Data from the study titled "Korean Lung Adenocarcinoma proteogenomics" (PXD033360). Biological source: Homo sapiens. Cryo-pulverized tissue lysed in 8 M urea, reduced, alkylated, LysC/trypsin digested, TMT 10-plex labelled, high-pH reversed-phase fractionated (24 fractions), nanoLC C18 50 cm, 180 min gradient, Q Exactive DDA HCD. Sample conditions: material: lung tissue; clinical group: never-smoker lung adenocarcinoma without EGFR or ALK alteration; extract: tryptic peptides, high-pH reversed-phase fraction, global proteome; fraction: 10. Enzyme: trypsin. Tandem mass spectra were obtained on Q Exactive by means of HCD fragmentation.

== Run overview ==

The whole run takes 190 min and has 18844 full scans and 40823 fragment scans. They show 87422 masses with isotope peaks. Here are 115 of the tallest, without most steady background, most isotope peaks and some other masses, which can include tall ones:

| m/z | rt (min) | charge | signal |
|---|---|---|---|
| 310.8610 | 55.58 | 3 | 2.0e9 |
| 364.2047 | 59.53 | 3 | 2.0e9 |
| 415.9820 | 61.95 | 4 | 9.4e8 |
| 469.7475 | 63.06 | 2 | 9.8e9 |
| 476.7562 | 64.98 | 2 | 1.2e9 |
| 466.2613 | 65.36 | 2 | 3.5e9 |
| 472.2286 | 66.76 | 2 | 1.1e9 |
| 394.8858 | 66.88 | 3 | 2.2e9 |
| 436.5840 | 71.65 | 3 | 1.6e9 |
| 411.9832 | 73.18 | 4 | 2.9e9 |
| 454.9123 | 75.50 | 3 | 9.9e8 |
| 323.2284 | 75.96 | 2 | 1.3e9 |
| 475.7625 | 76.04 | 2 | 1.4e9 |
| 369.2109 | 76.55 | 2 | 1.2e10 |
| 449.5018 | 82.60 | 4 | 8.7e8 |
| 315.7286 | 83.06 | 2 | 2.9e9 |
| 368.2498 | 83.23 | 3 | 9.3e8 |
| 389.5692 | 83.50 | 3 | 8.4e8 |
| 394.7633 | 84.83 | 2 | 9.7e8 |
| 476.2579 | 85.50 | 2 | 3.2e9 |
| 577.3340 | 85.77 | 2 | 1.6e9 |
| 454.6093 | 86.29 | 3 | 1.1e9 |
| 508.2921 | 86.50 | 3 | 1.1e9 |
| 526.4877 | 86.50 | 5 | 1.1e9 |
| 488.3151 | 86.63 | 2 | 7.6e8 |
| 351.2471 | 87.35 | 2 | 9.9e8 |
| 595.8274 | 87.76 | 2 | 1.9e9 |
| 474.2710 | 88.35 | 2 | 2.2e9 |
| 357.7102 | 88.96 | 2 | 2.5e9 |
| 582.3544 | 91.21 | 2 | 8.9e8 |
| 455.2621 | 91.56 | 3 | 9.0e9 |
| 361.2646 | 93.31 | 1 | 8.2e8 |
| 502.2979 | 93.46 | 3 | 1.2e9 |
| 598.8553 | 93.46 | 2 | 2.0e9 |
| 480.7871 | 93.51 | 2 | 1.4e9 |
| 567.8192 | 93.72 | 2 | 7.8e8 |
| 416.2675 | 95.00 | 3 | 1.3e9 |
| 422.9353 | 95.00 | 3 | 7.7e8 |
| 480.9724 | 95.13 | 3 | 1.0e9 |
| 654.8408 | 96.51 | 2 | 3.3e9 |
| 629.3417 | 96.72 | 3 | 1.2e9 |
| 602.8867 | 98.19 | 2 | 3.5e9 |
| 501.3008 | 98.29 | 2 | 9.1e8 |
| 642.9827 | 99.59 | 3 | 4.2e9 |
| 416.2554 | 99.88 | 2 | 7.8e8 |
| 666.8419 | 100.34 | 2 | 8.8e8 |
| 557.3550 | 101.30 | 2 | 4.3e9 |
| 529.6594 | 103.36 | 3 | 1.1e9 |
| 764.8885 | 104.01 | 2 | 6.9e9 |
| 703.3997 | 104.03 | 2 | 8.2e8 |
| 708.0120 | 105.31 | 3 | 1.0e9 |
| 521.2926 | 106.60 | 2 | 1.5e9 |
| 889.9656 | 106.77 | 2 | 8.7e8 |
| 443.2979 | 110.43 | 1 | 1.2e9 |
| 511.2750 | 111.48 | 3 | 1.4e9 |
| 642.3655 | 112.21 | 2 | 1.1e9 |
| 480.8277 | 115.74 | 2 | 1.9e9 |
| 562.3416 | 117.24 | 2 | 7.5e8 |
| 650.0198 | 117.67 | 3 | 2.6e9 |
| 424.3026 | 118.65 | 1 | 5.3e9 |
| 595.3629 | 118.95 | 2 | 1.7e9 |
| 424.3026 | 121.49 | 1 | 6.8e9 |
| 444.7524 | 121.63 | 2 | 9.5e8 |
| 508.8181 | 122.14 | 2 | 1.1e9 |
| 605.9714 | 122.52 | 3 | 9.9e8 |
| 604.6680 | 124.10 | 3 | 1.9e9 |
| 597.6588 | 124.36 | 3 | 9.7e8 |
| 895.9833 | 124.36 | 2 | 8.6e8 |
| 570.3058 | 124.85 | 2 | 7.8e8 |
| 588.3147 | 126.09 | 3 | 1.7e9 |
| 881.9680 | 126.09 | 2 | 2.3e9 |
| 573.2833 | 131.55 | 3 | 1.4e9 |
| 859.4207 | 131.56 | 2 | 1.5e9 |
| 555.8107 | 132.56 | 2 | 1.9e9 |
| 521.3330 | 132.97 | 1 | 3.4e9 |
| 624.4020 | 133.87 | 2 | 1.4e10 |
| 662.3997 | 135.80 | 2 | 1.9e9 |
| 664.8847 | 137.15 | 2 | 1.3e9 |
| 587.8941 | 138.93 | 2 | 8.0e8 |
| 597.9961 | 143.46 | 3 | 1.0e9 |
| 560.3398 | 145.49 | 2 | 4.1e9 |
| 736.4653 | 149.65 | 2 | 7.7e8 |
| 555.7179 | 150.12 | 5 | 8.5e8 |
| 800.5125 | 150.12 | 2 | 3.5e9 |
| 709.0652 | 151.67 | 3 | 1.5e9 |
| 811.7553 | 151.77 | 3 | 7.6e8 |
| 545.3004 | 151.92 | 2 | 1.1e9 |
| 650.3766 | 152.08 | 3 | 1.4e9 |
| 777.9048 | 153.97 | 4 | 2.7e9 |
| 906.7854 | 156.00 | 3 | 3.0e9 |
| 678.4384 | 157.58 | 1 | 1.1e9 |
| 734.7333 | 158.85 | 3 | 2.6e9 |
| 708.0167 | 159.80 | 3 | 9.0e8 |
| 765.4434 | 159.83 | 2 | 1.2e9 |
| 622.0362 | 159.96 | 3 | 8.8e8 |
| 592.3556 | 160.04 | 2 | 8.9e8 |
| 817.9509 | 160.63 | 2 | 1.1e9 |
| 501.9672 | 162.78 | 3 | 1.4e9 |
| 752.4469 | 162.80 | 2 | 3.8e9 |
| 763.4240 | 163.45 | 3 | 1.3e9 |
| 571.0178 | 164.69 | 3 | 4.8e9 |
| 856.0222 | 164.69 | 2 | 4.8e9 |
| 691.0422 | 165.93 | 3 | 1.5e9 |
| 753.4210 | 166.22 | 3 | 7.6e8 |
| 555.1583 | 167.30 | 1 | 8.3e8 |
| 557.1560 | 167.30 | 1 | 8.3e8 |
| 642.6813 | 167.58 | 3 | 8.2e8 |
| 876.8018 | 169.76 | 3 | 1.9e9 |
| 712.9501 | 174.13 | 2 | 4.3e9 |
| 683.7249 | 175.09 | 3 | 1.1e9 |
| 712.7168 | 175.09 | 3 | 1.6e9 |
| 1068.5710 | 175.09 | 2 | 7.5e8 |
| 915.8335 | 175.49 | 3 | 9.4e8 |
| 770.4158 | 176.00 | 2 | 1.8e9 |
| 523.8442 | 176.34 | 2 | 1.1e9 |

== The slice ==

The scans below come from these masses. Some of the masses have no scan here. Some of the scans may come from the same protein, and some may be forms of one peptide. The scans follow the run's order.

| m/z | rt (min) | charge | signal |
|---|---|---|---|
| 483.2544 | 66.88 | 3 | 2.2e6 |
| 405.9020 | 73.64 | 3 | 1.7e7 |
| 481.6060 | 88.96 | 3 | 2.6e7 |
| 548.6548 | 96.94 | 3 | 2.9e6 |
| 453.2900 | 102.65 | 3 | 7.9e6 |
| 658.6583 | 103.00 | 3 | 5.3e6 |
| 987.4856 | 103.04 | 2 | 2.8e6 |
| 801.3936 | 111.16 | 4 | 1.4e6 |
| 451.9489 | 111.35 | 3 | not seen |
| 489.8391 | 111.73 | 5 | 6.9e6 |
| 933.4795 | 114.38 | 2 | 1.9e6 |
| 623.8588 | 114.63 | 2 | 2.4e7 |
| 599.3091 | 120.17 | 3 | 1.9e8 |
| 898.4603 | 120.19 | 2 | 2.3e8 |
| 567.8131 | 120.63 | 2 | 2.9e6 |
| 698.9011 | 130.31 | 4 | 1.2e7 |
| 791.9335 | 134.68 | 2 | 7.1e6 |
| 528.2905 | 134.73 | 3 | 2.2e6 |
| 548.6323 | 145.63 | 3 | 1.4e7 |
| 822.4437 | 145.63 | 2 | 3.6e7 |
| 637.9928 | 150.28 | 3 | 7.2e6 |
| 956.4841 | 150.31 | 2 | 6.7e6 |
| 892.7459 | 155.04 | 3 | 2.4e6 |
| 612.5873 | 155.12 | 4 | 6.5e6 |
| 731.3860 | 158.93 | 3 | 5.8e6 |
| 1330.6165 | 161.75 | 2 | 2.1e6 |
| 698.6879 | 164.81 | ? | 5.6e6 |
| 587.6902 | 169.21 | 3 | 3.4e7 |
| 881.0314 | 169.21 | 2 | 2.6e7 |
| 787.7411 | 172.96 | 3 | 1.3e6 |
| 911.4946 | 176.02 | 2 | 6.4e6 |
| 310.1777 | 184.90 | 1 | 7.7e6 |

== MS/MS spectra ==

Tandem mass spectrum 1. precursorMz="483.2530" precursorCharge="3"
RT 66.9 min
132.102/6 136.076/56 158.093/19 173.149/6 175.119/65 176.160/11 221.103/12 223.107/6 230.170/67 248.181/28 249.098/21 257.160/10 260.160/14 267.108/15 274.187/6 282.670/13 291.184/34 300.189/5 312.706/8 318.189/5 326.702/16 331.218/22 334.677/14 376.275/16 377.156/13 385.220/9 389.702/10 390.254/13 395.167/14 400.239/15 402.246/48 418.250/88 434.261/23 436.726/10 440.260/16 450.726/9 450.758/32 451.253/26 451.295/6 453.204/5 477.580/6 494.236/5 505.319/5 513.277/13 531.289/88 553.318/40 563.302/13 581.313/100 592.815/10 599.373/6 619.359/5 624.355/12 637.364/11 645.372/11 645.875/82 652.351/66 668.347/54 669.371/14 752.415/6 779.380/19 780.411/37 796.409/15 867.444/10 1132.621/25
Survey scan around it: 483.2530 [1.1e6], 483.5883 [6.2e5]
Peak labels: y1 +R (175.119); y2 +V (274.187); y3 +Q (402.246); y4 +Q(+0.98) (531.289); y5 +H (668.347); y5^2+ (334.677); y6 +Q (796.409); y7 +A (867.444); b1 +(+229.16)-T (331.218); b2 +S (418.250); b3 +Y (581.313); b4 +A (652.351); b5 +Q (780.411); y1-NH3 (158.093); y2-NH3 (257.160); y3-NH3 (385.220); y4-H2O (513.277); y6-NH3 (779.380); b2-H2O (400.239); b3-H2O (563.302); b6-NH3^2+ (450.726); a2 (390.254); a3 (553.318); a4 (624.355); a5 (752.415); prec-NH3^3+ (477.580); HQ(+0.98) internal (267.108); QHQ(+0.98) internal (395.167); HQ(+0.98)QV internal (494.236); Y immonium (136.076); cleaved tag (230.170)
Potential peptides:
1. (+229.16)-TSYAQHQ(+0.98)QVR (high, 98%)

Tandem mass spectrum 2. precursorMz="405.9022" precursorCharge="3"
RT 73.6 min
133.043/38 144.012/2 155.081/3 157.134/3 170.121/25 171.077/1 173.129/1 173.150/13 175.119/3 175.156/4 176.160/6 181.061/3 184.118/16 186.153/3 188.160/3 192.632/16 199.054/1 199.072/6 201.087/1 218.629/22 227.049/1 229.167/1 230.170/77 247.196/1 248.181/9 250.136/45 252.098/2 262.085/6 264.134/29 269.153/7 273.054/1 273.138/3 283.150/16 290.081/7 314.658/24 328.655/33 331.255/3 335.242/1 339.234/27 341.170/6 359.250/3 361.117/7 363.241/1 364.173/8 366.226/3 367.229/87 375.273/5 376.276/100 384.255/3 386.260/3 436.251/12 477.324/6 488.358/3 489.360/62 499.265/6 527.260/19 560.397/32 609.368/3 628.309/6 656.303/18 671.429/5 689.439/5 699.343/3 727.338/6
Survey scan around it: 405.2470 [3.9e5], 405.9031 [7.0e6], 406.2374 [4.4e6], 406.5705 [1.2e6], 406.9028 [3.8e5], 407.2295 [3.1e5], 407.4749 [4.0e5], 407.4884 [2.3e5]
Peak labels: y1 +K(+229.16) (376.276); y2 +L (489.360); y3 +A (560.397); y4 +E (689.439); b5 (527.260); b6 +E (656.303); b7 +A (727.338); y1-NH3 (359.250); y4-H2O (671.429); a5 (499.265); a6 (628.309); a7 (699.343); cleaved tag (230.170)
Potential peptides:
1. LMANPEALK(+229.16) (fairly high, 95%)

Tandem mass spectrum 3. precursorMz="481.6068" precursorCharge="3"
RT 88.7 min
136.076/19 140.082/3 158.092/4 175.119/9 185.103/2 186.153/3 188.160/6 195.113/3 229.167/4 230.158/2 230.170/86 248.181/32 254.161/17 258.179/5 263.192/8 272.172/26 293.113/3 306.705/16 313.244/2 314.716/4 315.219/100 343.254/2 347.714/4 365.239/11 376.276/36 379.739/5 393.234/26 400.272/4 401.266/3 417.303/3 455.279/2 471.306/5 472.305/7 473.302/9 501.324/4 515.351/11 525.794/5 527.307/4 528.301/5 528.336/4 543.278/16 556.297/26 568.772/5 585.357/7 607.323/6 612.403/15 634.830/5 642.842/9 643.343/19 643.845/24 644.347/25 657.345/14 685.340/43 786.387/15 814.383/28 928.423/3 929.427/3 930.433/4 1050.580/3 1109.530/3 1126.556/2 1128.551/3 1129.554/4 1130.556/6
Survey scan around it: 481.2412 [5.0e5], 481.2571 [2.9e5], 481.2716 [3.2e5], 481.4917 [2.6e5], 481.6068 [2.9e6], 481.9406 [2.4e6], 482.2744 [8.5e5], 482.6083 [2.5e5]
Peak labels: y1 +K(+229.16) (376.276); y3^2+ +PR (315.219); y4^2+ +E (379.739); y6 +YE (1050.580); y6^2+ (525.794); b1 +(+229.16)-Y (393.234); b2 +Y (556.297); b3 +E (685.340); b4 +E (814.383); y2-NH3 (515.351); y2-NH3^2+ (258.179); y3-NH3 (612.403); y3-NH3^2+ (306.705); a1 (365.239); a2 (528.301); a3 (657.345); a4 (786.387); PR internal (254.161); YE internal (293.113); Y immonium (136.076); cleaved tag (230.170)
Potential peptides:
1. (+229.16)-YYEEPRK(+229.16) (high, 98%)

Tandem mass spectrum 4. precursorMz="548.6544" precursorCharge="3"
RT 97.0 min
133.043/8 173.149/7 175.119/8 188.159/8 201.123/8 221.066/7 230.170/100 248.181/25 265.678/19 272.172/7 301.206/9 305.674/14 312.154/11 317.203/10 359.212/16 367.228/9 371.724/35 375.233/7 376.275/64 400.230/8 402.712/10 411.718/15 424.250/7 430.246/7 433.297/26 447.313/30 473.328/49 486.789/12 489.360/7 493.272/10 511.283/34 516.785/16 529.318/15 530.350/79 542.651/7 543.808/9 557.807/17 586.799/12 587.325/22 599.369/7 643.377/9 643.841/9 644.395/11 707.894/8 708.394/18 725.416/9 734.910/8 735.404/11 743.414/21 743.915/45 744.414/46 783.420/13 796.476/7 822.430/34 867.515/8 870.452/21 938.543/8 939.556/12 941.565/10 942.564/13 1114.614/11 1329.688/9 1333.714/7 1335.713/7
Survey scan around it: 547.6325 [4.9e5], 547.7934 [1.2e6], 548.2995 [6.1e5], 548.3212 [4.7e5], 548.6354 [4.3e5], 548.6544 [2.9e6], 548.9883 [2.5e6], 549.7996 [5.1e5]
Peak labels: y1 +K(+229.16) (376.275); y2 +G (433.297); y3 +P (530.350); y3^2+ (265.678); y4 +N (644.395); y8^2+ (529.318); y10^2+ +ID (643.377); b1 +(+229.16)-E (359.212); b3 +ID (587.325); b8 (1114.614); b8^2+ (557.807); b4-H2O (725.416); b5-NH3 (783.420); b6-NH3 (870.452); prec-H2O^3+ (542.651); cleaved tag (230.170)
Potential peptides:
1. (+229.16)-EIDRGSLNPGK(+229.16) (high, 99%)

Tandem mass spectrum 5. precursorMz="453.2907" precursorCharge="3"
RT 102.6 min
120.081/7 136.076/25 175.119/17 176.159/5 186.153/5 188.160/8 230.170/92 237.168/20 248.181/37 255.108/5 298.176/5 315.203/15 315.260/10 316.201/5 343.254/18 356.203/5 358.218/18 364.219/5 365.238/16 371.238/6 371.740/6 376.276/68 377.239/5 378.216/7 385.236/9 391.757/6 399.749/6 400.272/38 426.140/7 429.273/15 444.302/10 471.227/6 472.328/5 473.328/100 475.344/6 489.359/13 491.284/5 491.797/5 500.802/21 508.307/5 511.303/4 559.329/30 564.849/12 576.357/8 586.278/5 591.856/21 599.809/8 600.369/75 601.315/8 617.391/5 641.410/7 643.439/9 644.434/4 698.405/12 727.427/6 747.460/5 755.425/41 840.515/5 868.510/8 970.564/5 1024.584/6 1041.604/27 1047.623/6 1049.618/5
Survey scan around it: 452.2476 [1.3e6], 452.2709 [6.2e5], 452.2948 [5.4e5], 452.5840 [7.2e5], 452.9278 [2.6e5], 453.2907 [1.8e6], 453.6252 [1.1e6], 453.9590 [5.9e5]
Peak labels: y1 +K(+229.16) (376.276); y2 +P (473.328); y2^2+ (237.168); y4 +GL (643.439); y5^2+ +R (400.272); y7^2+ +TD (508.307); b1 +(+229.16)-L (343.254); b2 +T (444.302); b3 +D (559.329); b4^2+ +R (358.218); b7^2+ +GLP (491.797); y5-NH3^2+ (391.757); b4-NH3 (698.405); b5-NH3 (755.425); b5-NH3^2+ (378.216); b6-NH3 (868.510); a1 (315.260); cleaved tag (230.170)
Potential peptides:
1. (+229.16)-LTDRGLPK(+229.16) (high, 99%)

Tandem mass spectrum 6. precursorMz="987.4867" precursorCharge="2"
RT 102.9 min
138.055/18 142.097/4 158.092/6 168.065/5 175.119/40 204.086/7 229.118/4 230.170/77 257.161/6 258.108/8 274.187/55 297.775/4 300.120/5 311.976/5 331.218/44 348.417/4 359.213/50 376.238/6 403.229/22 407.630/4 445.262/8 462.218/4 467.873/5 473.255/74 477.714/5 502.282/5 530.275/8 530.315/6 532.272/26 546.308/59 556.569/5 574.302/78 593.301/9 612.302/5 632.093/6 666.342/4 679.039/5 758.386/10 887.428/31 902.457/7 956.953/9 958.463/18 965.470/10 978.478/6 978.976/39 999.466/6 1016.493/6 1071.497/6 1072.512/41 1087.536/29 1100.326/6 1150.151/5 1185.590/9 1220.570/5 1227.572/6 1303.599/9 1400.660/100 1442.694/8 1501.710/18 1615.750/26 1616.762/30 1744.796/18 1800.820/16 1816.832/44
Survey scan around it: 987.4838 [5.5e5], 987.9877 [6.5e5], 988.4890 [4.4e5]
Peak labels: y1 +R (175.119); y2 +V (274.187); y3 +E (403.229); y4 +E (532.272); y7 +LQE (902.457); y8 +N (1016.493); y9 +A (1087.536); y11 +SE (1303.599); y12 +P (1400.660); y13 +T (1501.710); y14 +N (1615.750); b1 +(+229.16)-E (359.213); b2 +N (473.255); b3 +T (574.302); b5 +PS (758.386); b6 +E (887.428); b7 +A (958.463); b8 +N (1072.512); b9 +L (1185.590); b11 +QE (1442.694); y1-NH3 (158.092); y2-NH3 (257.161); y8-NH3 (999.466); a1 (331.218); a2 (445.262); a3 (546.308); prec-H2O^2+ (978.478); prec-NH3^2+ (978.976); EV internal (229.118); QE internal (258.108); PSEANL internal (612.302); cleaved tag (230.170); y14 isotope (1616.762)
Potential peptides:
1. (+229.16)-ENTPSEANLQEEEVR (high, 99%)

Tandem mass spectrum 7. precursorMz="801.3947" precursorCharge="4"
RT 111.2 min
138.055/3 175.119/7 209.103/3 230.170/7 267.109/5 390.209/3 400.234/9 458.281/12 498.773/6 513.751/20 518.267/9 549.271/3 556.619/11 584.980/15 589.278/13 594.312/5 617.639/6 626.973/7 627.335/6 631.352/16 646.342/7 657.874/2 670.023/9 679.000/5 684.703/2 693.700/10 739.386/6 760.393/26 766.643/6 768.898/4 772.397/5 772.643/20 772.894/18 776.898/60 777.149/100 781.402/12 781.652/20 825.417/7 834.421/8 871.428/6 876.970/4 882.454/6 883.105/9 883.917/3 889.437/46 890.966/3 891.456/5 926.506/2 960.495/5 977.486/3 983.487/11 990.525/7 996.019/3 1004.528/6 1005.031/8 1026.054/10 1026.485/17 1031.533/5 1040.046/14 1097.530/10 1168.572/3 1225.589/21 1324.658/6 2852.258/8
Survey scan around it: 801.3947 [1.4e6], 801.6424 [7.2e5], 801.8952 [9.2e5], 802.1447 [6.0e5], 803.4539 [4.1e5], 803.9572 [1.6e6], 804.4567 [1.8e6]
Peak labels: y1 +R (175.119); y3 +QS (390.209); y4 +Q (518.267); y5 +L (631.352); y6 +E (760.393); y7 +E (889.437); y8^2+ +H (513.751); y9 +A (1097.530); y9^2+ (549.271); y10 +A (1168.572); y11 +G (1225.589); y12 +V (1324.658); b2 +(+229.16)-LD (458.281); b5^2+ +NAR (400.234); b13^3+ (589.278); b14^3+ +L (626.973); b16^3+ +VG (679.000); y7-H2O (871.428); b7-H3PO4^2+ (498.773); b13-H3PO4^2+ (834.421); b14-H3PO4^2+ (890.966); b17-H3PO4^2+ (1004.528); b18-H3PO4^2+ (1040.046); prec-H3PO4^4+ (776.898); AH internal (209.103); HE internal (267.109); cleaved tag (230.170); prec-H3PO4^4+ isotope (777.149); b17-H3PO4^2+ isotope (1005.031)
Potential peptides:
1. (+229.16)-LDNARQS(+79.97)AERNSNLVGAAHEELQQSR (fairly high, 85%)
2. (+229.16)-LDNARQSAERNS(+79.97)NLVGAAHEELQQSR (very low, 10%)
Positional isomers that this scan does not fully resolve.

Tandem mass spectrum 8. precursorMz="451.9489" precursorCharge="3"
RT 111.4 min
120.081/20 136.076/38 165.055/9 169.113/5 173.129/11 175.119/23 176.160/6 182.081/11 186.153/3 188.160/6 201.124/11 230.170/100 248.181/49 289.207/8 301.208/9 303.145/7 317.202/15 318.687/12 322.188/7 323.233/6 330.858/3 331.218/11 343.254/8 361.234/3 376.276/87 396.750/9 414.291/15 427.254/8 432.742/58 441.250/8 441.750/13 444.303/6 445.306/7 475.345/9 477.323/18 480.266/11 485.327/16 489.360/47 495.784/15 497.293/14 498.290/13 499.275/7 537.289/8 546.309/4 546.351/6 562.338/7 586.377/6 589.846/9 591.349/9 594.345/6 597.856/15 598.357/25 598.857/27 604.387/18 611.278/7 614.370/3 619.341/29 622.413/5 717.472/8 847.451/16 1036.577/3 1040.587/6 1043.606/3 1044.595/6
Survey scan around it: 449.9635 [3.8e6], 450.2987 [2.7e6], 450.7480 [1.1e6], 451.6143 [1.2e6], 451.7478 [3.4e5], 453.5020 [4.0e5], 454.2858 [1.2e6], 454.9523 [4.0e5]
Peak labels: y1 +K(+229.16) (376.276); y2 +I (489.360); y3 +D (604.387); y4 +L (717.472); b1 +(+229.16)-S (317.202); b2 +Y (480.266); b3^2+ +R (318.687); b5^2+ +LD (432.742); y3-H2O (586.377); b3-NH3 (619.341); b5-NH3 (847.451); a1 (289.207); Y immonium (136.076); cleaved tag (230.170)
Potential peptides:
1. (+229.16)-SYRLDIK(+229.16) isolated at M+1 (high, 99%)

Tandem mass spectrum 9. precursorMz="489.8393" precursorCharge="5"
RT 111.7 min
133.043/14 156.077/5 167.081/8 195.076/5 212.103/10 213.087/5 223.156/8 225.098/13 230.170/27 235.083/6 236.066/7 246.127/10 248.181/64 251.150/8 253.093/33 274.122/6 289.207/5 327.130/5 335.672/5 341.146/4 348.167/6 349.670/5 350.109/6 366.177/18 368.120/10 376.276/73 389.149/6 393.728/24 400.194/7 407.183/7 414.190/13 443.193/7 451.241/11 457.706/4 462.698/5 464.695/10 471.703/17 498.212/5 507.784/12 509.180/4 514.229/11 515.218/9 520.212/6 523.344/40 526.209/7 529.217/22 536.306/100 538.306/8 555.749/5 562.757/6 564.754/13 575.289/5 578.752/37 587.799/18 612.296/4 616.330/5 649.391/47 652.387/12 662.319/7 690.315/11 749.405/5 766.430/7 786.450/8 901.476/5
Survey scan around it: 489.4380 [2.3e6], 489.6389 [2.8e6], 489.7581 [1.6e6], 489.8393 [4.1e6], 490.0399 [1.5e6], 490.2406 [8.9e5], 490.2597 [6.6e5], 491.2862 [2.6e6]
Peak labels: y1 +K(+229.16) (376.276); y2 +C(+57.02) (536.306); y3 +L (649.391); y4 +H (786.450); y4^2+ (393.728); y5 +D (901.476); y5^2+ (451.241); y6^2+ +L (507.784); y7^2+ +C(+57.02) (587.799); b7^2+ (514.229); b8^2+ +E (578.752); LDH internal (366.177); DDH internal (368.120); C(+57.02)LD internal (389.149); C(+57.02)LDH internal (526.209); C(cam) immonium (133.043); cleaved tag (230.170)
Potential peptides:
1. (+229.16)-VDDHDSEEIC(+57.02)LDHLC(+57.02)K(+229.16) isolated at M+2 (high, 99%)

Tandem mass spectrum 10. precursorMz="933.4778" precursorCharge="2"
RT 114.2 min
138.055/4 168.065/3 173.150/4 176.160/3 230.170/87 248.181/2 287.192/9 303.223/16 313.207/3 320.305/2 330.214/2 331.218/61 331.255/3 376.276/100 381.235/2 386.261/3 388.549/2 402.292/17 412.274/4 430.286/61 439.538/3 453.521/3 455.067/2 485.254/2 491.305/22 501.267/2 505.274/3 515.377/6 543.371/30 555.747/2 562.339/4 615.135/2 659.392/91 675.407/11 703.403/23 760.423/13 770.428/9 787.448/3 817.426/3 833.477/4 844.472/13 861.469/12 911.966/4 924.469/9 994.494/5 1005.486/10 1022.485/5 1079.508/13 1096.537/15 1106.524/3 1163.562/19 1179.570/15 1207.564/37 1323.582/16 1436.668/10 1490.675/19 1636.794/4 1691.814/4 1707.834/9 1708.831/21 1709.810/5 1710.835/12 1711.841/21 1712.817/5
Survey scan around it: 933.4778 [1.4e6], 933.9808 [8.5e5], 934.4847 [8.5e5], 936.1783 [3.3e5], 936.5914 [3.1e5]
Peak labels: no ion series assigned
Potential peptides: unknown

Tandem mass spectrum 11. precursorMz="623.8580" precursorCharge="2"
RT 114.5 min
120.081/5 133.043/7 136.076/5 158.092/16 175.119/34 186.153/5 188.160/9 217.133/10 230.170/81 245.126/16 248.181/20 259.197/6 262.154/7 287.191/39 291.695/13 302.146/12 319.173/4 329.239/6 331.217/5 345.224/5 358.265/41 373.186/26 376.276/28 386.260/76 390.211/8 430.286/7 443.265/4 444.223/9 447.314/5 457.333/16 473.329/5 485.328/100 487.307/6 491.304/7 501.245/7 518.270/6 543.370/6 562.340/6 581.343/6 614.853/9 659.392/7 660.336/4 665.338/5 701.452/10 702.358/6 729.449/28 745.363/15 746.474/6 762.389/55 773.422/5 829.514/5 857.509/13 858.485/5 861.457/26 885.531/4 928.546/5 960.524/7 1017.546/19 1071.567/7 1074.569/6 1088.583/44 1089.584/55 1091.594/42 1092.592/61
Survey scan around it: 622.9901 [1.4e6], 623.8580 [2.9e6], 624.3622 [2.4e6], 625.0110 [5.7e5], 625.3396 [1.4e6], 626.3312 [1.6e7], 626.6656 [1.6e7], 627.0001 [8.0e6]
Peak labels: y1 +R (175.119); y2 +S (262.154); y3 +G (319.173); y4 +A (390.211); y5 +Q (518.270); y6 +F (665.338); y7 +P (762.389); y8 +V (861.457); y9 +V (960.524); b1 +(+229.16)-G (287.191); b2 +V (386.260); b3 +V (485.328); b5 +PF (729.449); b6 +Q (857.509); b7 +A (928.546); y1-NH3 (158.092); y2-NH3 (245.126); y3-NH3 (302.146); y4-NH3 (373.186); y5-NH3 (501.245); y7-NH3 (745.363); a1 (259.197); a2 (358.265); a3 (457.333); a5 (701.452); a6 (829.514); prec-H2O^2+ (614.853); VVPF internal (443.265); PFQA internal (444.223); F immonium (120.081); cleaved tag (230.170)
Potential peptides:
1. (+229.16)-GVVPFQAGSR (high, 99%)

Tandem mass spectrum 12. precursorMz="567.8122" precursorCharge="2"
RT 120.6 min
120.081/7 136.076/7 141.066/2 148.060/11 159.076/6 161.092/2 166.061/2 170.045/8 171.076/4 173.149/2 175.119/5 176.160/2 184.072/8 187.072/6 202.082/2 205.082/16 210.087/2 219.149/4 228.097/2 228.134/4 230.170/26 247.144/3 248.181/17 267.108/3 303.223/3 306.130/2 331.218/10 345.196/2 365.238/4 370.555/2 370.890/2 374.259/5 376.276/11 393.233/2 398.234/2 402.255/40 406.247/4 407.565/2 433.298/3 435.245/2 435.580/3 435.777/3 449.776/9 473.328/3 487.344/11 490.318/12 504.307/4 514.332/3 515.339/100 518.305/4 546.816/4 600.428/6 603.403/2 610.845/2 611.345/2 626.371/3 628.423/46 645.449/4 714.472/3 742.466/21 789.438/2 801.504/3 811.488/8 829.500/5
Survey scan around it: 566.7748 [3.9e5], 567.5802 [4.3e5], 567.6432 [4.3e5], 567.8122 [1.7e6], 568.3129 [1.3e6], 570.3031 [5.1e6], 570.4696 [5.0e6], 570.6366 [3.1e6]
Peak labels: y1 +E (148.060); y2 +G (205.082); y3 +T (306.130); b1 +(+229.16)-T (331.218); b2 +A (402.255); b3 +L (515.339); b4 +I (628.423); b5 +N (742.466); b6 +S (829.500); y2-H2O (187.072); b6-H2O (811.488); a1 (303.223); a2 (374.259); a3 (487.344); a4 (600.428); a5 (714.472); a6 (801.504); TG-H2O internal (141.066); TG internal (159.076); NS-H2O internal (184.072); NS internal (202.082); IN internal (228.134); cleaved tag (230.170)
Potential peptides:
1. (+229.16)-TALINSTGE (high, 99%)

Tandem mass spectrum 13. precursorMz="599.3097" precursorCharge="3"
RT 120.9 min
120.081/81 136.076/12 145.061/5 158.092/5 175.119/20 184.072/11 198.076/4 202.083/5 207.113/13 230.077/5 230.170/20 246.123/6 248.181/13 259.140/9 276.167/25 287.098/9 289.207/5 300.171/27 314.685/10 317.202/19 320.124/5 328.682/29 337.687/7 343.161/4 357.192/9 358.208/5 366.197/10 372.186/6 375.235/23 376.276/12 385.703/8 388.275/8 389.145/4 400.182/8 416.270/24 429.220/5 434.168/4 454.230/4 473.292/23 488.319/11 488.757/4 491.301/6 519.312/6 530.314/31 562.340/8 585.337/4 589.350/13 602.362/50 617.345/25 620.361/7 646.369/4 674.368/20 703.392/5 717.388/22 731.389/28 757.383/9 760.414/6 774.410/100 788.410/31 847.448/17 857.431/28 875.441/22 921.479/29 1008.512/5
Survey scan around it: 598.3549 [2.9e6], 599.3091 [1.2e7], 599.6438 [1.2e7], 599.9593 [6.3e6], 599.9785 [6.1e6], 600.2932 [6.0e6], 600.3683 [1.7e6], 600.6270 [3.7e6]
Peak labels: y1 +R (175.119); y2 +T (276.167); y3 +V (375.235); y4 +L (488.319); y5 +N (602.362); y6 +D (717.388); y7 +G (774.410); y8 +F (921.479); y9 +S (1008.512); b1 +(+229.16)-S (317.202); b2 +V (416.270); b3 +G (473.292); b4 +G (530.314); b5 +S (617.345); b6 +G (674.368); b7 +G (731.389); b8 +G (788.410); b9 +S (875.441); y1-NH3 (158.092); y2-NH3 (259.140); y3-NH3 (358.208); y5-NH3 (585.337); y7-NH3 (757.383); b9-H2O (857.431); a1 (289.207); a2 (388.275); a5 (589.350); a6 (646.369); a7 (703.392); a8 (760.414); a9 (847.448); GS internal (145.061); GGS-H2O internal (184.072); GGS internal (202.083); DN internal (230.077); GDN internal (287.098); FGD internal (320.124); DNL internal (343.161); GDNL internal (400.182); FGDN internal (434.168); F immonium (120.081); cleaved tag (230.170)
Potential peptides:
1. (+229.16)-SVGGSGGGSFGDNLVTR (high, 99%)

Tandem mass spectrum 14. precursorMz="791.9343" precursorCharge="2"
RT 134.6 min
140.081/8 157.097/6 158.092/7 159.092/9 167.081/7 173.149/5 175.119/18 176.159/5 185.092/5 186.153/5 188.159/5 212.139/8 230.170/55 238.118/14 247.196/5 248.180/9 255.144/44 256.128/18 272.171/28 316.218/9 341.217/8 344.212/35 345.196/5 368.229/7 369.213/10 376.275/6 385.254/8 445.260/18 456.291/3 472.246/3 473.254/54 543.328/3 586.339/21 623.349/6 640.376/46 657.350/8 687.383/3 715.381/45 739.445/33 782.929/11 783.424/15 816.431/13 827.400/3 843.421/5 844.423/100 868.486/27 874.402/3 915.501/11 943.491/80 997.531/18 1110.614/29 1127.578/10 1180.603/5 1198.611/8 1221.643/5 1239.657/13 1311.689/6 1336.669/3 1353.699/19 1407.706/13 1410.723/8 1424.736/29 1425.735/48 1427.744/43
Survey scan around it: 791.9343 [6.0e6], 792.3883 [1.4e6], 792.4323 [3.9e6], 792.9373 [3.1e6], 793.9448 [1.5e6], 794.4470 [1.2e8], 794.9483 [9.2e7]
Peak labels: y1 +R (175.119); y2 +P (272.171); y3 +L (385.254); y4 +A (456.291); y5 +S (543.328); y6 +P (640.376); y7 +V (739.445); y8 +E (868.486); y9 +E (997.531); y10 +L (1110.614); y11 +Q(+0.98) (1239.657); b1 +(+229.16)-N (344.212); b2 +Q(+0.98) (473.254); b3 +L (586.339); b4 +E (715.381); b5 +E (844.423); b6 +V (943.491); b8 +PS (1127.578); b9 +A (1198.611); b10 +L (1311.689); y1-NH3 (158.092); y2-NH3 (255.144); y3-NH3 (368.229); y6-NH3 (623.349); y11-H2O (1221.643); b5-NH3 (827.400); b9-H2O (1180.603); a1 (316.218); a2 (445.260); a4 (687.383); a5 (816.431); a6 (915.501); prec-H2O^2+ (782.929); prec-NH3^2+ (783.424); PS-CO internal (157.097); PS-H2O internal (167.081); PS internal (185.092); PSA-H2O internal (238.118); PSA internal (256.128); PSAL internal (369.213); cleaved tag (230.170)
Potential peptides:
1. (+229.16)-NQ(+0.98)LEEVPSALPR (high, 99%)

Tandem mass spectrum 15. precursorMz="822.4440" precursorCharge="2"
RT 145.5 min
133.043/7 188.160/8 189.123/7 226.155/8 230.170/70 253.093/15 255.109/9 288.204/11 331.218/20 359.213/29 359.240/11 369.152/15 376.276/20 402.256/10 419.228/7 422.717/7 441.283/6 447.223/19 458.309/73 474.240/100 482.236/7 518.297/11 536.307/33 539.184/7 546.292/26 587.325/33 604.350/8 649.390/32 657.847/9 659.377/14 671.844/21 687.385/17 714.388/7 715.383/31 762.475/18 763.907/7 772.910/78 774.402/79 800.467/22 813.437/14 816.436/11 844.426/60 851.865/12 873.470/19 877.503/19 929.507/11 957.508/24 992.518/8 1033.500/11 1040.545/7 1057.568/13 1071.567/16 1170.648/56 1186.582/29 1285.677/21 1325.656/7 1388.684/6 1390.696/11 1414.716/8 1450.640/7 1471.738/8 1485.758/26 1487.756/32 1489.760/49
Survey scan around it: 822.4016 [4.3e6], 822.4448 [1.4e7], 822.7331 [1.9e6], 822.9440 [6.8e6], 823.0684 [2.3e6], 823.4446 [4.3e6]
Peak labels: y2 +AV (189.123); y4 +RL (458.309); y6 +ND (687.385); y7 +L (800.467); y8 +E (929.507); y9 +Q (1057.568); y10 +L (1170.648); y11 +D (1285.677); b1 +(+229.16)-E (359.213); b2 +D (474.240); b3 +L (587.325); b4 +Q (715.383); b5 +E (844.426); b6 +L (957.508); b8 +ND (1186.582); b9^2+ +R (671.844); b11^2+ +LA (763.907); y4-NH3 (441.283); y9-NH3 (1040.545); b9-NH3 (1325.656); a1 (331.218); a5 (816.436); prec-H2O^2+ (813.437); cleaved tag (230.170)
Potential peptides:
1. (+229.16)-EDLQELNDRLAV (high, 99%)

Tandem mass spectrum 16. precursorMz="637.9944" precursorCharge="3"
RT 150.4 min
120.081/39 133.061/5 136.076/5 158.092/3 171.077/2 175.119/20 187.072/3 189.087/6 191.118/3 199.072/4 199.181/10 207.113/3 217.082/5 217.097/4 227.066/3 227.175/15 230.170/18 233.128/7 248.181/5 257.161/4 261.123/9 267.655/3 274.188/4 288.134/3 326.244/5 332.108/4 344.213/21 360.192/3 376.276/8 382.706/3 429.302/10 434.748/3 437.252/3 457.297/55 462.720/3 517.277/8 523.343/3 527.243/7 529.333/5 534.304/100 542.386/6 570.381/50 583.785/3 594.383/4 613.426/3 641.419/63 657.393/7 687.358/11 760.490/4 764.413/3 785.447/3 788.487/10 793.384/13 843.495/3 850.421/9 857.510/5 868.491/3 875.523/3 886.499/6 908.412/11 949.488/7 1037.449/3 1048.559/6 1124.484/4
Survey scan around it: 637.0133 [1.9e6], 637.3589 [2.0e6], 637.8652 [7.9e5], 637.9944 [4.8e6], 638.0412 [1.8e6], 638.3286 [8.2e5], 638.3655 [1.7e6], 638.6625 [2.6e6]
Peak labels: y1 +R (175.119); y2 +V (274.188); y3 +Y (437.252); y4 +P (534.304); y4^2+ (267.655); y7 +GSD (793.384); y8 +D (908.412); y9 +E (1037.449); y10 +S (1124.484); b1 +(+229.16)-N (344.213); b2 +L (457.297); b3 +I (570.381); b4 +A (641.419); b5 +F (788.487); b6 +S (875.523); y1-NH3 (158.092); y2-NH3 (257.161); y4-NH3 (517.277); b6-H2O (857.510); a2 (429.302); a3 (542.386); a4 (613.426); a5 (760.490); SE-CO internal (189.087); SE-H2O internal (199.072); LI-CO internal (199.181); SE internal (217.082); LI internal (227.175); PY-CO internal (233.128); PY internal (261.123); SED internal (332.108); PYV internal (360.192); F immonium (120.081); Y immonium (136.076); cleaved tag (230.170)
Potential peptides:
1. (+229.16)-NLIAFSEDGSDPYVR (high, 99%)

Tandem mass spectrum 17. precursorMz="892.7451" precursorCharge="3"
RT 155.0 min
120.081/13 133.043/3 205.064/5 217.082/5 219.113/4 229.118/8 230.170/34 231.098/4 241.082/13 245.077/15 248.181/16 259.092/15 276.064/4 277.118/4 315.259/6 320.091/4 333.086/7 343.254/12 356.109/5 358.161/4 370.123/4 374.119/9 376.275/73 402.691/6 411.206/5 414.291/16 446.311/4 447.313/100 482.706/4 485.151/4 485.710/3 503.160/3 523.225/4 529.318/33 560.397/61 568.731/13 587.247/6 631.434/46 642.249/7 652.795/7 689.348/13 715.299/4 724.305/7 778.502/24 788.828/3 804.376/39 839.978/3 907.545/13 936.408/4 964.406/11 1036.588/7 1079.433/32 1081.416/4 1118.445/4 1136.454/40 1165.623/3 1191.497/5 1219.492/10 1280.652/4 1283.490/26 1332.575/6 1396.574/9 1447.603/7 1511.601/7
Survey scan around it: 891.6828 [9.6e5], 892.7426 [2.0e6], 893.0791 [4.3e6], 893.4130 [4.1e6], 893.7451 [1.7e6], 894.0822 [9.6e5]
Peak labels: y1 +K(+229.16) (376.275); y2 +A (447.313); y3 +L (560.397); y4 +A (631.434); y5 +F (778.502); y6 +E (907.545); y7 +E (1036.588); y8 +E (1165.623); y9 +D (1280.652); b1 +(+229.16)-L (343.254); b2 +A (414.291); b3 +D (529.318); b4 +C(+57.02) (689.348); b5 +D (804.376); b6 +C(+57.02) (964.406); b7 +D (1079.433); b8 +G (1136.454); b9 +M(+15.99) (1283.490); b10 +L (1396.574); b11 +D (1511.601); b8-H2O (1118.445); b9-CH4SO (1219.492); b10-CH4SO (1332.575); b11-CH4SO (1447.603); a1 (315.259); a6 (936.408); GM(+15.99) internal (205.064); DE-CO internal (217.082); FA internal (219.113); LD internal (229.118); EE-CO internal (231.098); EE-H2O internal (241.082); DE internal (245.077); EE internal (259.092); DC(+57.02) internal (276.064); EF internal (277.118); DGM(+15.99) internal (320.091); C(+57.02)DG internal (333.086); DEE-H2O internal (356.109); LDE internal (358.161); DEE internal (374.119); DEEE internal (503.160); F immonium (120.081); C(cam) immonium (133.043); cleaved tag (230.170)
Potential peptides:
1. (+229.16)-LADC(+57.02)DC(+57.02)DGM(+15.99)LDEEEFALAK(+229.16) (high, 99%)

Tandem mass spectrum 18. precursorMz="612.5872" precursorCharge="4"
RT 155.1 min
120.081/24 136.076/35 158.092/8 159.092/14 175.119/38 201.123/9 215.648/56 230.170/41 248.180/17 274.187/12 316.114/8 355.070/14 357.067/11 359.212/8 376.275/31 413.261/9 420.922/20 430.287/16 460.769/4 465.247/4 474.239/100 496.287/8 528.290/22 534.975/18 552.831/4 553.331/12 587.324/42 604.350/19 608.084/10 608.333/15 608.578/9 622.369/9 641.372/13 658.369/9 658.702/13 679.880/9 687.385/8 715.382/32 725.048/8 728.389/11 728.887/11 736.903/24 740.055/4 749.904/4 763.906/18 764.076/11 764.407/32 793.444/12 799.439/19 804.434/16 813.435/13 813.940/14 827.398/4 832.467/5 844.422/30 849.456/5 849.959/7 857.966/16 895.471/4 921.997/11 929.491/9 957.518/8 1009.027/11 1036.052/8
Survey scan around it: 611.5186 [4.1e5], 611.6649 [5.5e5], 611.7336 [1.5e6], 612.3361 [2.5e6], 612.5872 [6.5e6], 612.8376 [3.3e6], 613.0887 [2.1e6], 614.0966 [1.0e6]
Peak labels: y1 +R (175.119); y2 +V (274.187); y3 +R (430.287); y3^2+ (215.648); y7^2+ (460.769); y8^2+ +A (496.287); y9^2+ +L (552.831); y10^3+ +R (420.922); y13^3+ +LND (534.975); y16^3+ +LQE (658.369); b1 +(+229.16)-E (359.212); b2 +D (474.239); b3 +L (587.324); b4 +Q (715.382); b5 +E (844.422); b6 +L (957.518); b10^2+ (728.389); b11^2+ +A (763.906); b12^2+ +V (813.435); b15^2+ +YID (1009.027); b16^3+ +R (725.048); y1-NH3 (158.092); y3-NH3 (413.261); y4-NH3 (528.290); y5-NH3 (641.372); y6-NH3 (804.434); y10-NH3^2+ (622.369); y11-NH3^2+ (679.880); y12-NH3^2+ (736.903); y13-NH3^2+ (793.444); y14-NH3^2+ (857.966); y15-NH3^2+ (921.997); y17-NH3^2+ (1036.052); b5-NH3 (827.398); a4 (687.385); prec-NH3^4+ (608.084); Y immonium (136.076); cleaved tag (230.170); y9^2+ isotope (553.331); prec-NH3^4+ isotope (608.333); y16^3+ isotope (658.702); b10^2+ isotope (728.887); b11^2+ isotope (764.407); b12^2+ isotope (813.940)
Potential peptides:
1. (+229.16)-EDLQELNDRLAVYIDRVR isolated at M+1 (high, 99%)

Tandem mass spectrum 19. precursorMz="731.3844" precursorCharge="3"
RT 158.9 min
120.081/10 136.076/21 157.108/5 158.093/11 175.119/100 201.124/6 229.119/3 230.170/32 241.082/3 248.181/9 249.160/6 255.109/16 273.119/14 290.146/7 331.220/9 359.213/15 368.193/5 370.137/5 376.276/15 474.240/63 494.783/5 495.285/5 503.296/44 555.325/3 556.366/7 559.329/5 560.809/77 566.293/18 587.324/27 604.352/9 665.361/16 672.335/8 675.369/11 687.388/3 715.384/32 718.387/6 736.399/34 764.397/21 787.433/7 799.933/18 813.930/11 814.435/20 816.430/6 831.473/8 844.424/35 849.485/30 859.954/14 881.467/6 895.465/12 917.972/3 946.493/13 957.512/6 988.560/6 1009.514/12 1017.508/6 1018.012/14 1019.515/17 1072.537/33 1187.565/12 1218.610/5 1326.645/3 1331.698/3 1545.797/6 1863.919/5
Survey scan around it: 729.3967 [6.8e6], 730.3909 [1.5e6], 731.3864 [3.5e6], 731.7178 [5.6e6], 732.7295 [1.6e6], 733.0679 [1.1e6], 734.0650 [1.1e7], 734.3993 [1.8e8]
Against scan 15, this peptide measures about 548.26 Da heavier. The peaks in common include that scan's b1, b2, b3, b4, b5 and b6.
Peak labels: y1 +R (175.119); y2 +D (290.146); y4 +YI (566.293); y5 +V (665.361); y6 +A (736.399); y7 +L (849.485); y8^2+ +R (503.296); y9^2+ +D (560.809); y14^2+ (859.954); b1 +(+229.16)-E (359.213); b2 +D (474.240); b3 +L (587.324); b4 +Q (715.384); b5 +E (844.424); b6 +L (957.512); b7 +N(+0.98) (1072.537); b8 +D (1187.565); b9^2+ +R (672.335); b11^2+ +LA (764.397); b12^2+ +V (813.930); b13^2+ +Y (895.465); b15^2+ +ID (1009.514); y1-H2O (157.108); y1-NH3 (158.093); y2-NH3 (273.119); y6-H2O (718.387); y7-H2O (831.473); y8-NH3 (988.560); y8-NH3^2+ (494.783); y10-NH3 (1218.610); y11-NH3 (1331.698); b9-NH3 (1326.645); a1 (331.220); a3 (559.329); a4 (687.388); a5 (816.430); DL-CO internal (201.124); DL internal (229.119); Y immonium (136.076); cleaved tag (230.170); y8-NH3^2+ isotope (495.285); b12^2+ isotope (814.435)
Potential peptides:
1. (+229.16)-EDLQELN(+0.98)DRLAVYIDR (high, 99%)

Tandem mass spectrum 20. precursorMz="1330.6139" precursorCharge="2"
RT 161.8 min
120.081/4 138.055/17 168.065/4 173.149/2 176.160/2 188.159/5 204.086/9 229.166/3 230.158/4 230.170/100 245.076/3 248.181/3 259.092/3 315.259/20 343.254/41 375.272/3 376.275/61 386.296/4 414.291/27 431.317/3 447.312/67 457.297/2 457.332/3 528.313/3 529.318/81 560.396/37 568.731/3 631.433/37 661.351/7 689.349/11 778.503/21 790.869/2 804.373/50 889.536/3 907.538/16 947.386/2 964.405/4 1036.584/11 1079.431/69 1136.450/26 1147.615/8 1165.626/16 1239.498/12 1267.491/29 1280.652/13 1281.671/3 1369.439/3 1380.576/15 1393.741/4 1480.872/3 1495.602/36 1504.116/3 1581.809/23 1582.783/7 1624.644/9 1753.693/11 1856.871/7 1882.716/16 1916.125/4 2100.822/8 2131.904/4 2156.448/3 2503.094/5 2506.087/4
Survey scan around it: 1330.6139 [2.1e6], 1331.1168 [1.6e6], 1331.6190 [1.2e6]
Against scan 17, this peptide measures about 16.00 Da lighter. The peaks in common include scan 17's y2, y3, y4, y5, y6, y7, y8 and y9. Shifted by that mass: that scan's b9 to 1267.491, b10 to 1380.576, b11 to 1495.602.
Peak labels: y1 +K(+229.16) (376.275); y2 +A (447.312); y3 +L (560.396); y4 +A (631.433); y5 +F (778.503); y6 +E (907.538); y7 +E (1036.584); y8 +E (1165.626); y9 +D (1280.652); y10 +L (1393.741); y12 +GM (1581.809); y14 +C(+57.02)D (1856.871); y16 +C(+57.02)D (2131.904); b1 +(+229.16)-L (343.254); b2 +A (414.291); b3 +D (529.318); b4 +C(+57.02) (689.349); b5 +D (804.373); b6 +C(+57.02) (964.405); b7 +D (1079.431); b8 +G (1136.450); b9 +M (1267.491); b10 +L (1380.576); b11 +D (1495.602); b12 +E (1624.644); b13 +E (1753.693); b14 +E (1882.716); b16 +FA (2100.822); y6-H2O (889.536); y8-H2O (1147.615); a1 (315.259); a2 (386.296); a4 (661.351); a9 (1239.498); DE internal (245.076); EE internal (259.092); F immonium (120.081); cleaved tag (230.170)
Potential peptides:
1. (+229.16)-LADC(+57.02)DC(+57.02)DGMLDEEEFALAK(+229.16) (high, 99%)

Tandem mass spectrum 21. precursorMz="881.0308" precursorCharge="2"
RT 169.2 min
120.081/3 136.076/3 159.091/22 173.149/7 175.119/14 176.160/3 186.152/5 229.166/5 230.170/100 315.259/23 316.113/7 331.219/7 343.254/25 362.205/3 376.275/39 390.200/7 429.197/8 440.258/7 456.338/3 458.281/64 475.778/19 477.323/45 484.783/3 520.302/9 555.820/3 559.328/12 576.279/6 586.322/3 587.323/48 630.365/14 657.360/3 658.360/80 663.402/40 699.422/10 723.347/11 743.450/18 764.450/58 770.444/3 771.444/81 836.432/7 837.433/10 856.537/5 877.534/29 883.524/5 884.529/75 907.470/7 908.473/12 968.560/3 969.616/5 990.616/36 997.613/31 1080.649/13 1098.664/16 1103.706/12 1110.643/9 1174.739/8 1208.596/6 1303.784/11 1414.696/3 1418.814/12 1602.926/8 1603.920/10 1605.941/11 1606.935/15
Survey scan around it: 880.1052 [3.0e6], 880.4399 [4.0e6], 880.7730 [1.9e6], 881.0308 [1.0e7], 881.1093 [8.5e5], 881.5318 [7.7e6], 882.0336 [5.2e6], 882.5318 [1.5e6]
Peak labels: y1 +K(+229.16) (376.275); y2 +T (477.323); y3 +W (663.402); y4 +T (764.450); y5 +I (877.534); y6 +L (990.616); y7 +I (1103.706); y8 +A (1174.739); y9 +E (1303.784); y10 +D (1418.814); b1 +(+229.16)-I (343.254); b2 +D (458.281); b3 +E (587.323); b4 +A (658.360); b5 +I (771.444); b6 +L (884.529); b7 +I (997.613); b8 +T (1098.664); b8-H2O (1080.649); a1 (315.259); a3 (559.328); a4 (630.365); a5 (743.450); a6 (856.537); a7 (969.616); DEA internal (316.113); DEAI internal (429.197); W immonium (159.091); cleaved tag (230.170)
Potential peptides:
1. (+229.16)-IDEAILITWTK(+229.16) (high, 99%)

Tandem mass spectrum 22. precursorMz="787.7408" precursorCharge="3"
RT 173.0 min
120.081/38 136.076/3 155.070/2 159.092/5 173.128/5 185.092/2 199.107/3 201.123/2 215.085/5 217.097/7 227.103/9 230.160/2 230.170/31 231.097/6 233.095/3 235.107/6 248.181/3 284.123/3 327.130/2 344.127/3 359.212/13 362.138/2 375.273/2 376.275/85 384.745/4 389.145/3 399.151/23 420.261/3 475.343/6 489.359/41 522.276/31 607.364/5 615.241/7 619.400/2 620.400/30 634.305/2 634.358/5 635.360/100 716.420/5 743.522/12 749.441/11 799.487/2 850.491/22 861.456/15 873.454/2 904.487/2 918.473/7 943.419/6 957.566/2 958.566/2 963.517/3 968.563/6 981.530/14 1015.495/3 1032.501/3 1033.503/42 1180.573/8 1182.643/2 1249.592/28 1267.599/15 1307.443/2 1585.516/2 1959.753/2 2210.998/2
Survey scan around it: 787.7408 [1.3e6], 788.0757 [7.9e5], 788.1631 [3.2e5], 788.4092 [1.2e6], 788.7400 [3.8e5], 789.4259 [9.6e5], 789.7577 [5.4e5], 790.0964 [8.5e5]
Peak labels: y1 +K(+229.16) (376.275); y2 +L (489.359); y3 +M (620.400); y4 +E (749.441); y5 +T (850.491); y6 +M (981.530); b1 +(+229.16)-E (359.212); b2 +Y (522.276); b3 +L (635.360); b5 +PE (861.456); b6 +G (918.473); b7 +D (1033.503); b8 +F (1180.573); b9 +S (1267.599); y6-H2O (963.517); b7-H2O (1015.495); b9-H2O (1249.592); a3 (607.364); SI-CO internal (173.128); PE-CO internal (199.107); SI internal (201.123); MT-H2O internal (215.085); FS-H2O internal (217.097); PE internal (227.103); TE internal (231.097); MT internal (233.095); FS internal (235.107); PEG internal (284.123); MTE-H2O internal (344.127); MTE internal (362.138); PEGD internal (399.151); F immonium (120.081); Y immonium (136.076); cleaved tag (230.170)
Potential peptides:
1. (+229.16)-EYLPEGDFSIMTEMLK(+229.16) (high, 99%)

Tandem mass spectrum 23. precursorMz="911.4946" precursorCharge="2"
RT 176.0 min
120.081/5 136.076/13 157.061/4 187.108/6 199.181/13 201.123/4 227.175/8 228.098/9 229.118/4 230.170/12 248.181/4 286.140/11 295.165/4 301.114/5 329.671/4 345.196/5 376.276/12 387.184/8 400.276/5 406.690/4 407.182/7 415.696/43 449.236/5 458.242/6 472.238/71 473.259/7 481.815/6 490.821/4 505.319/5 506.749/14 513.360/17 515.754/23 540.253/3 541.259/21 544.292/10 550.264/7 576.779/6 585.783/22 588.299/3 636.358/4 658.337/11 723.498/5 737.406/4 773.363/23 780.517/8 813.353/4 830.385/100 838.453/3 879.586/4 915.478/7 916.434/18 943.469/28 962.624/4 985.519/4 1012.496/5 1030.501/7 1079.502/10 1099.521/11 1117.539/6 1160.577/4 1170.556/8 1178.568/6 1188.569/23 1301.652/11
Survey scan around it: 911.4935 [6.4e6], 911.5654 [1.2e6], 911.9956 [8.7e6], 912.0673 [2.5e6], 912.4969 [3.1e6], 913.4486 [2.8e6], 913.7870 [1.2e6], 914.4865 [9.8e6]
Peak labels: y2 +LY (295.165); b1 +(+229.16)-D (345.196); b2 +Q (473.259); b3 +A (544.292); b4 +N (658.337); b5 +D (773.363); b6 +G (830.385); b7 +L (943.469); b8 +S (1030.501); b9 +S (1117.539); b10 +A (1188.569); b11 +L (1301.652); b6-NH3 (813.353); b8-H2O (1012.496); b9-H2O (1099.521); b10-H2O (1170.556); a7 (915.478); a10 (1160.577); DGL internal (286.140); AND internal (301.114); Y immonium (136.076); cleaved tag (230.170)
Potential peptides:
1. (+229.16)-DQANDGLSSALLILY (high, 99%)

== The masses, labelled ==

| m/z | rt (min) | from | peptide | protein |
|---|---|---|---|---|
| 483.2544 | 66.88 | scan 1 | (+229.16)-TSYAQHQ(+0.98)QVR | RPS3A |
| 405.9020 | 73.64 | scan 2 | LMANPEALK(+229.16) | GBP1 |
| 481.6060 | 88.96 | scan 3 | (+229.16)-YYEEPRK(+229.16) | GBP1 (or a close relative) |
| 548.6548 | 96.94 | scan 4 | (+229.16)-EIDRGSLNPGK(+229.16) | HK1 |
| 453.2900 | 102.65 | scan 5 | (+229.16)-LTDRGLPK(+229.16) | PRELP |
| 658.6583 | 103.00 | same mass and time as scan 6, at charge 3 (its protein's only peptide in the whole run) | (+229.16)-ENTPSEANLQEEEVR | RBPMS (rests on one peptide) |
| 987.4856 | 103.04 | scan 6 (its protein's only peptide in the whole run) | (+229.16)-ENTPSEANLQEEEVR | RBPMS (rests on one peptide) |
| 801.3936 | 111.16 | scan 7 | (+229.16)-LDNARQS(+79.97)AERNSNLVGAAHEELQQSR (site uncertain) | LMNA |
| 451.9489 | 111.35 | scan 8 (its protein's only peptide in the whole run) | (+229.16)-SYRLDIK(+229.16) isolated at M+1 | HAT1 (rests on one peptide) |
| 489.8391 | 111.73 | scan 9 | (+229.16)-VDDHDSEEIC(+57.02)LDHLC(+57.02)K(+229.16) isolated at M+2 | ZC3HAV1 |
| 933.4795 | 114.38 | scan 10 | not assigned | - |
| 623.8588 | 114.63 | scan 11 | (+229.16)-GVVPFQAGSR | ZC3HAV1 |
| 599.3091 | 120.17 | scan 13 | (+229.16)-SVGGSGGGSFGDNLVTR | LMNA |
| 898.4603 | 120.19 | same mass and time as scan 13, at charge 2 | (+229.16)-SVGGSGGGSFGDNLVTR | LMNA |
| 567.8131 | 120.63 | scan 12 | (+229.16)-TALINSTGE | LMNA |
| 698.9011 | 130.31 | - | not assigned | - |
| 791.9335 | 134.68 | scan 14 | (+229.16)-NQ(+0.98)LEEVPSALPR | PRELP |
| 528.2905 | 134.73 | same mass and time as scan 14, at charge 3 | (+229.16)-NQ(+0.98)LEEVPSALPR | PRELP |
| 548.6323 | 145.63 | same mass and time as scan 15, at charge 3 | (+229.16)-EDLQELNDRLAV | LMNA |
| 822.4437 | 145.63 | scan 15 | (+229.16)-EDLQELNDRLAV | LMNA |
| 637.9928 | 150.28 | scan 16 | (+229.16)-NLIAFSEDGSDPYVR | ESYT2 |
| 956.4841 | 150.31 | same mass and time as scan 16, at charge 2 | (+229.16)-NLIAFSEDGSDPYVR | ESYT2 |
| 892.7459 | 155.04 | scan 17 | (+229.16)-LADC(+57.02)DC(+57.02)DGM(+15.99)LDEEEFALAK(+229.16) | EHD4 |
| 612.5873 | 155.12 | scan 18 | (+229.16)-EDLQELNDRLAVYIDRVR isolated at M+1 | LMNA |
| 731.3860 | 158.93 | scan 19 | (+229.16)-EDLQELN(+0.98)DRLAVYIDR | LMNA |
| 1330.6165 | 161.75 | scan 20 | (+229.16)-LADC(+57.02)DC(+57.02)DGMLDEEEFALAK(+229.16) | EHD4 |
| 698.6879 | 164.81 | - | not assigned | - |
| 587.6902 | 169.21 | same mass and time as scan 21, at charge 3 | (+229.16)-IDEAILITWTK(+229.16) | HK1 |
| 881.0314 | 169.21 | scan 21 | (+229.16)-IDEAILITWTK(+229.16) | HK1 |
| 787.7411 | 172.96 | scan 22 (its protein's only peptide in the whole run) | (+229.16)-EYLPEGDFSIMTEMLK(+229.16) | WAPL (rests on one peptide) |
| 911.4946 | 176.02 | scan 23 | (+229.16)-DQANDGLSSALLILY | ESYT2 |
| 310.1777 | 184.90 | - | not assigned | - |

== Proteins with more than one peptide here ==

- Scans 2 and 3: 2 peptides of Guanylate-binding protein 1 (GBP1, P32455). These scans cover residues 21-29 and 447-453 of its 592 residues. 1 of the peptides could also come from a close relative.
- Scans 4 and 21: 2 peptides of Hexokinase-1 (HK1, P19367). These scans cover residues 163-173 and 280-290 of its 917 residues.
- Scans 5 and 14: 2 peptides of Prolargin (PRELP, P51888). These scans cover residues 160-171 and 278-285 of its 382 residues.
- Scans 7, 12, 13, 15, 18 and 19: 6 peptides of Prelamin-A/C (LMNA, P02545). These scans cover residues 33-50, 271-296, 528-536 and 628-644 of its 664 residues.
- Scans 9 and 11: 2 peptides of Zinc finger CCCH-type antiviral protein 1 (ZC3HAV1, Q7Z2W4). These scans cover residues 504-519 and 648-657 of its 902 residues.
- Scans 16 and 23: 2 peptides of Extended synaptotagmin-2 (ESYT2, A0FGR8). These scans cover residues 527-541 and 812-826 of its 921 residues.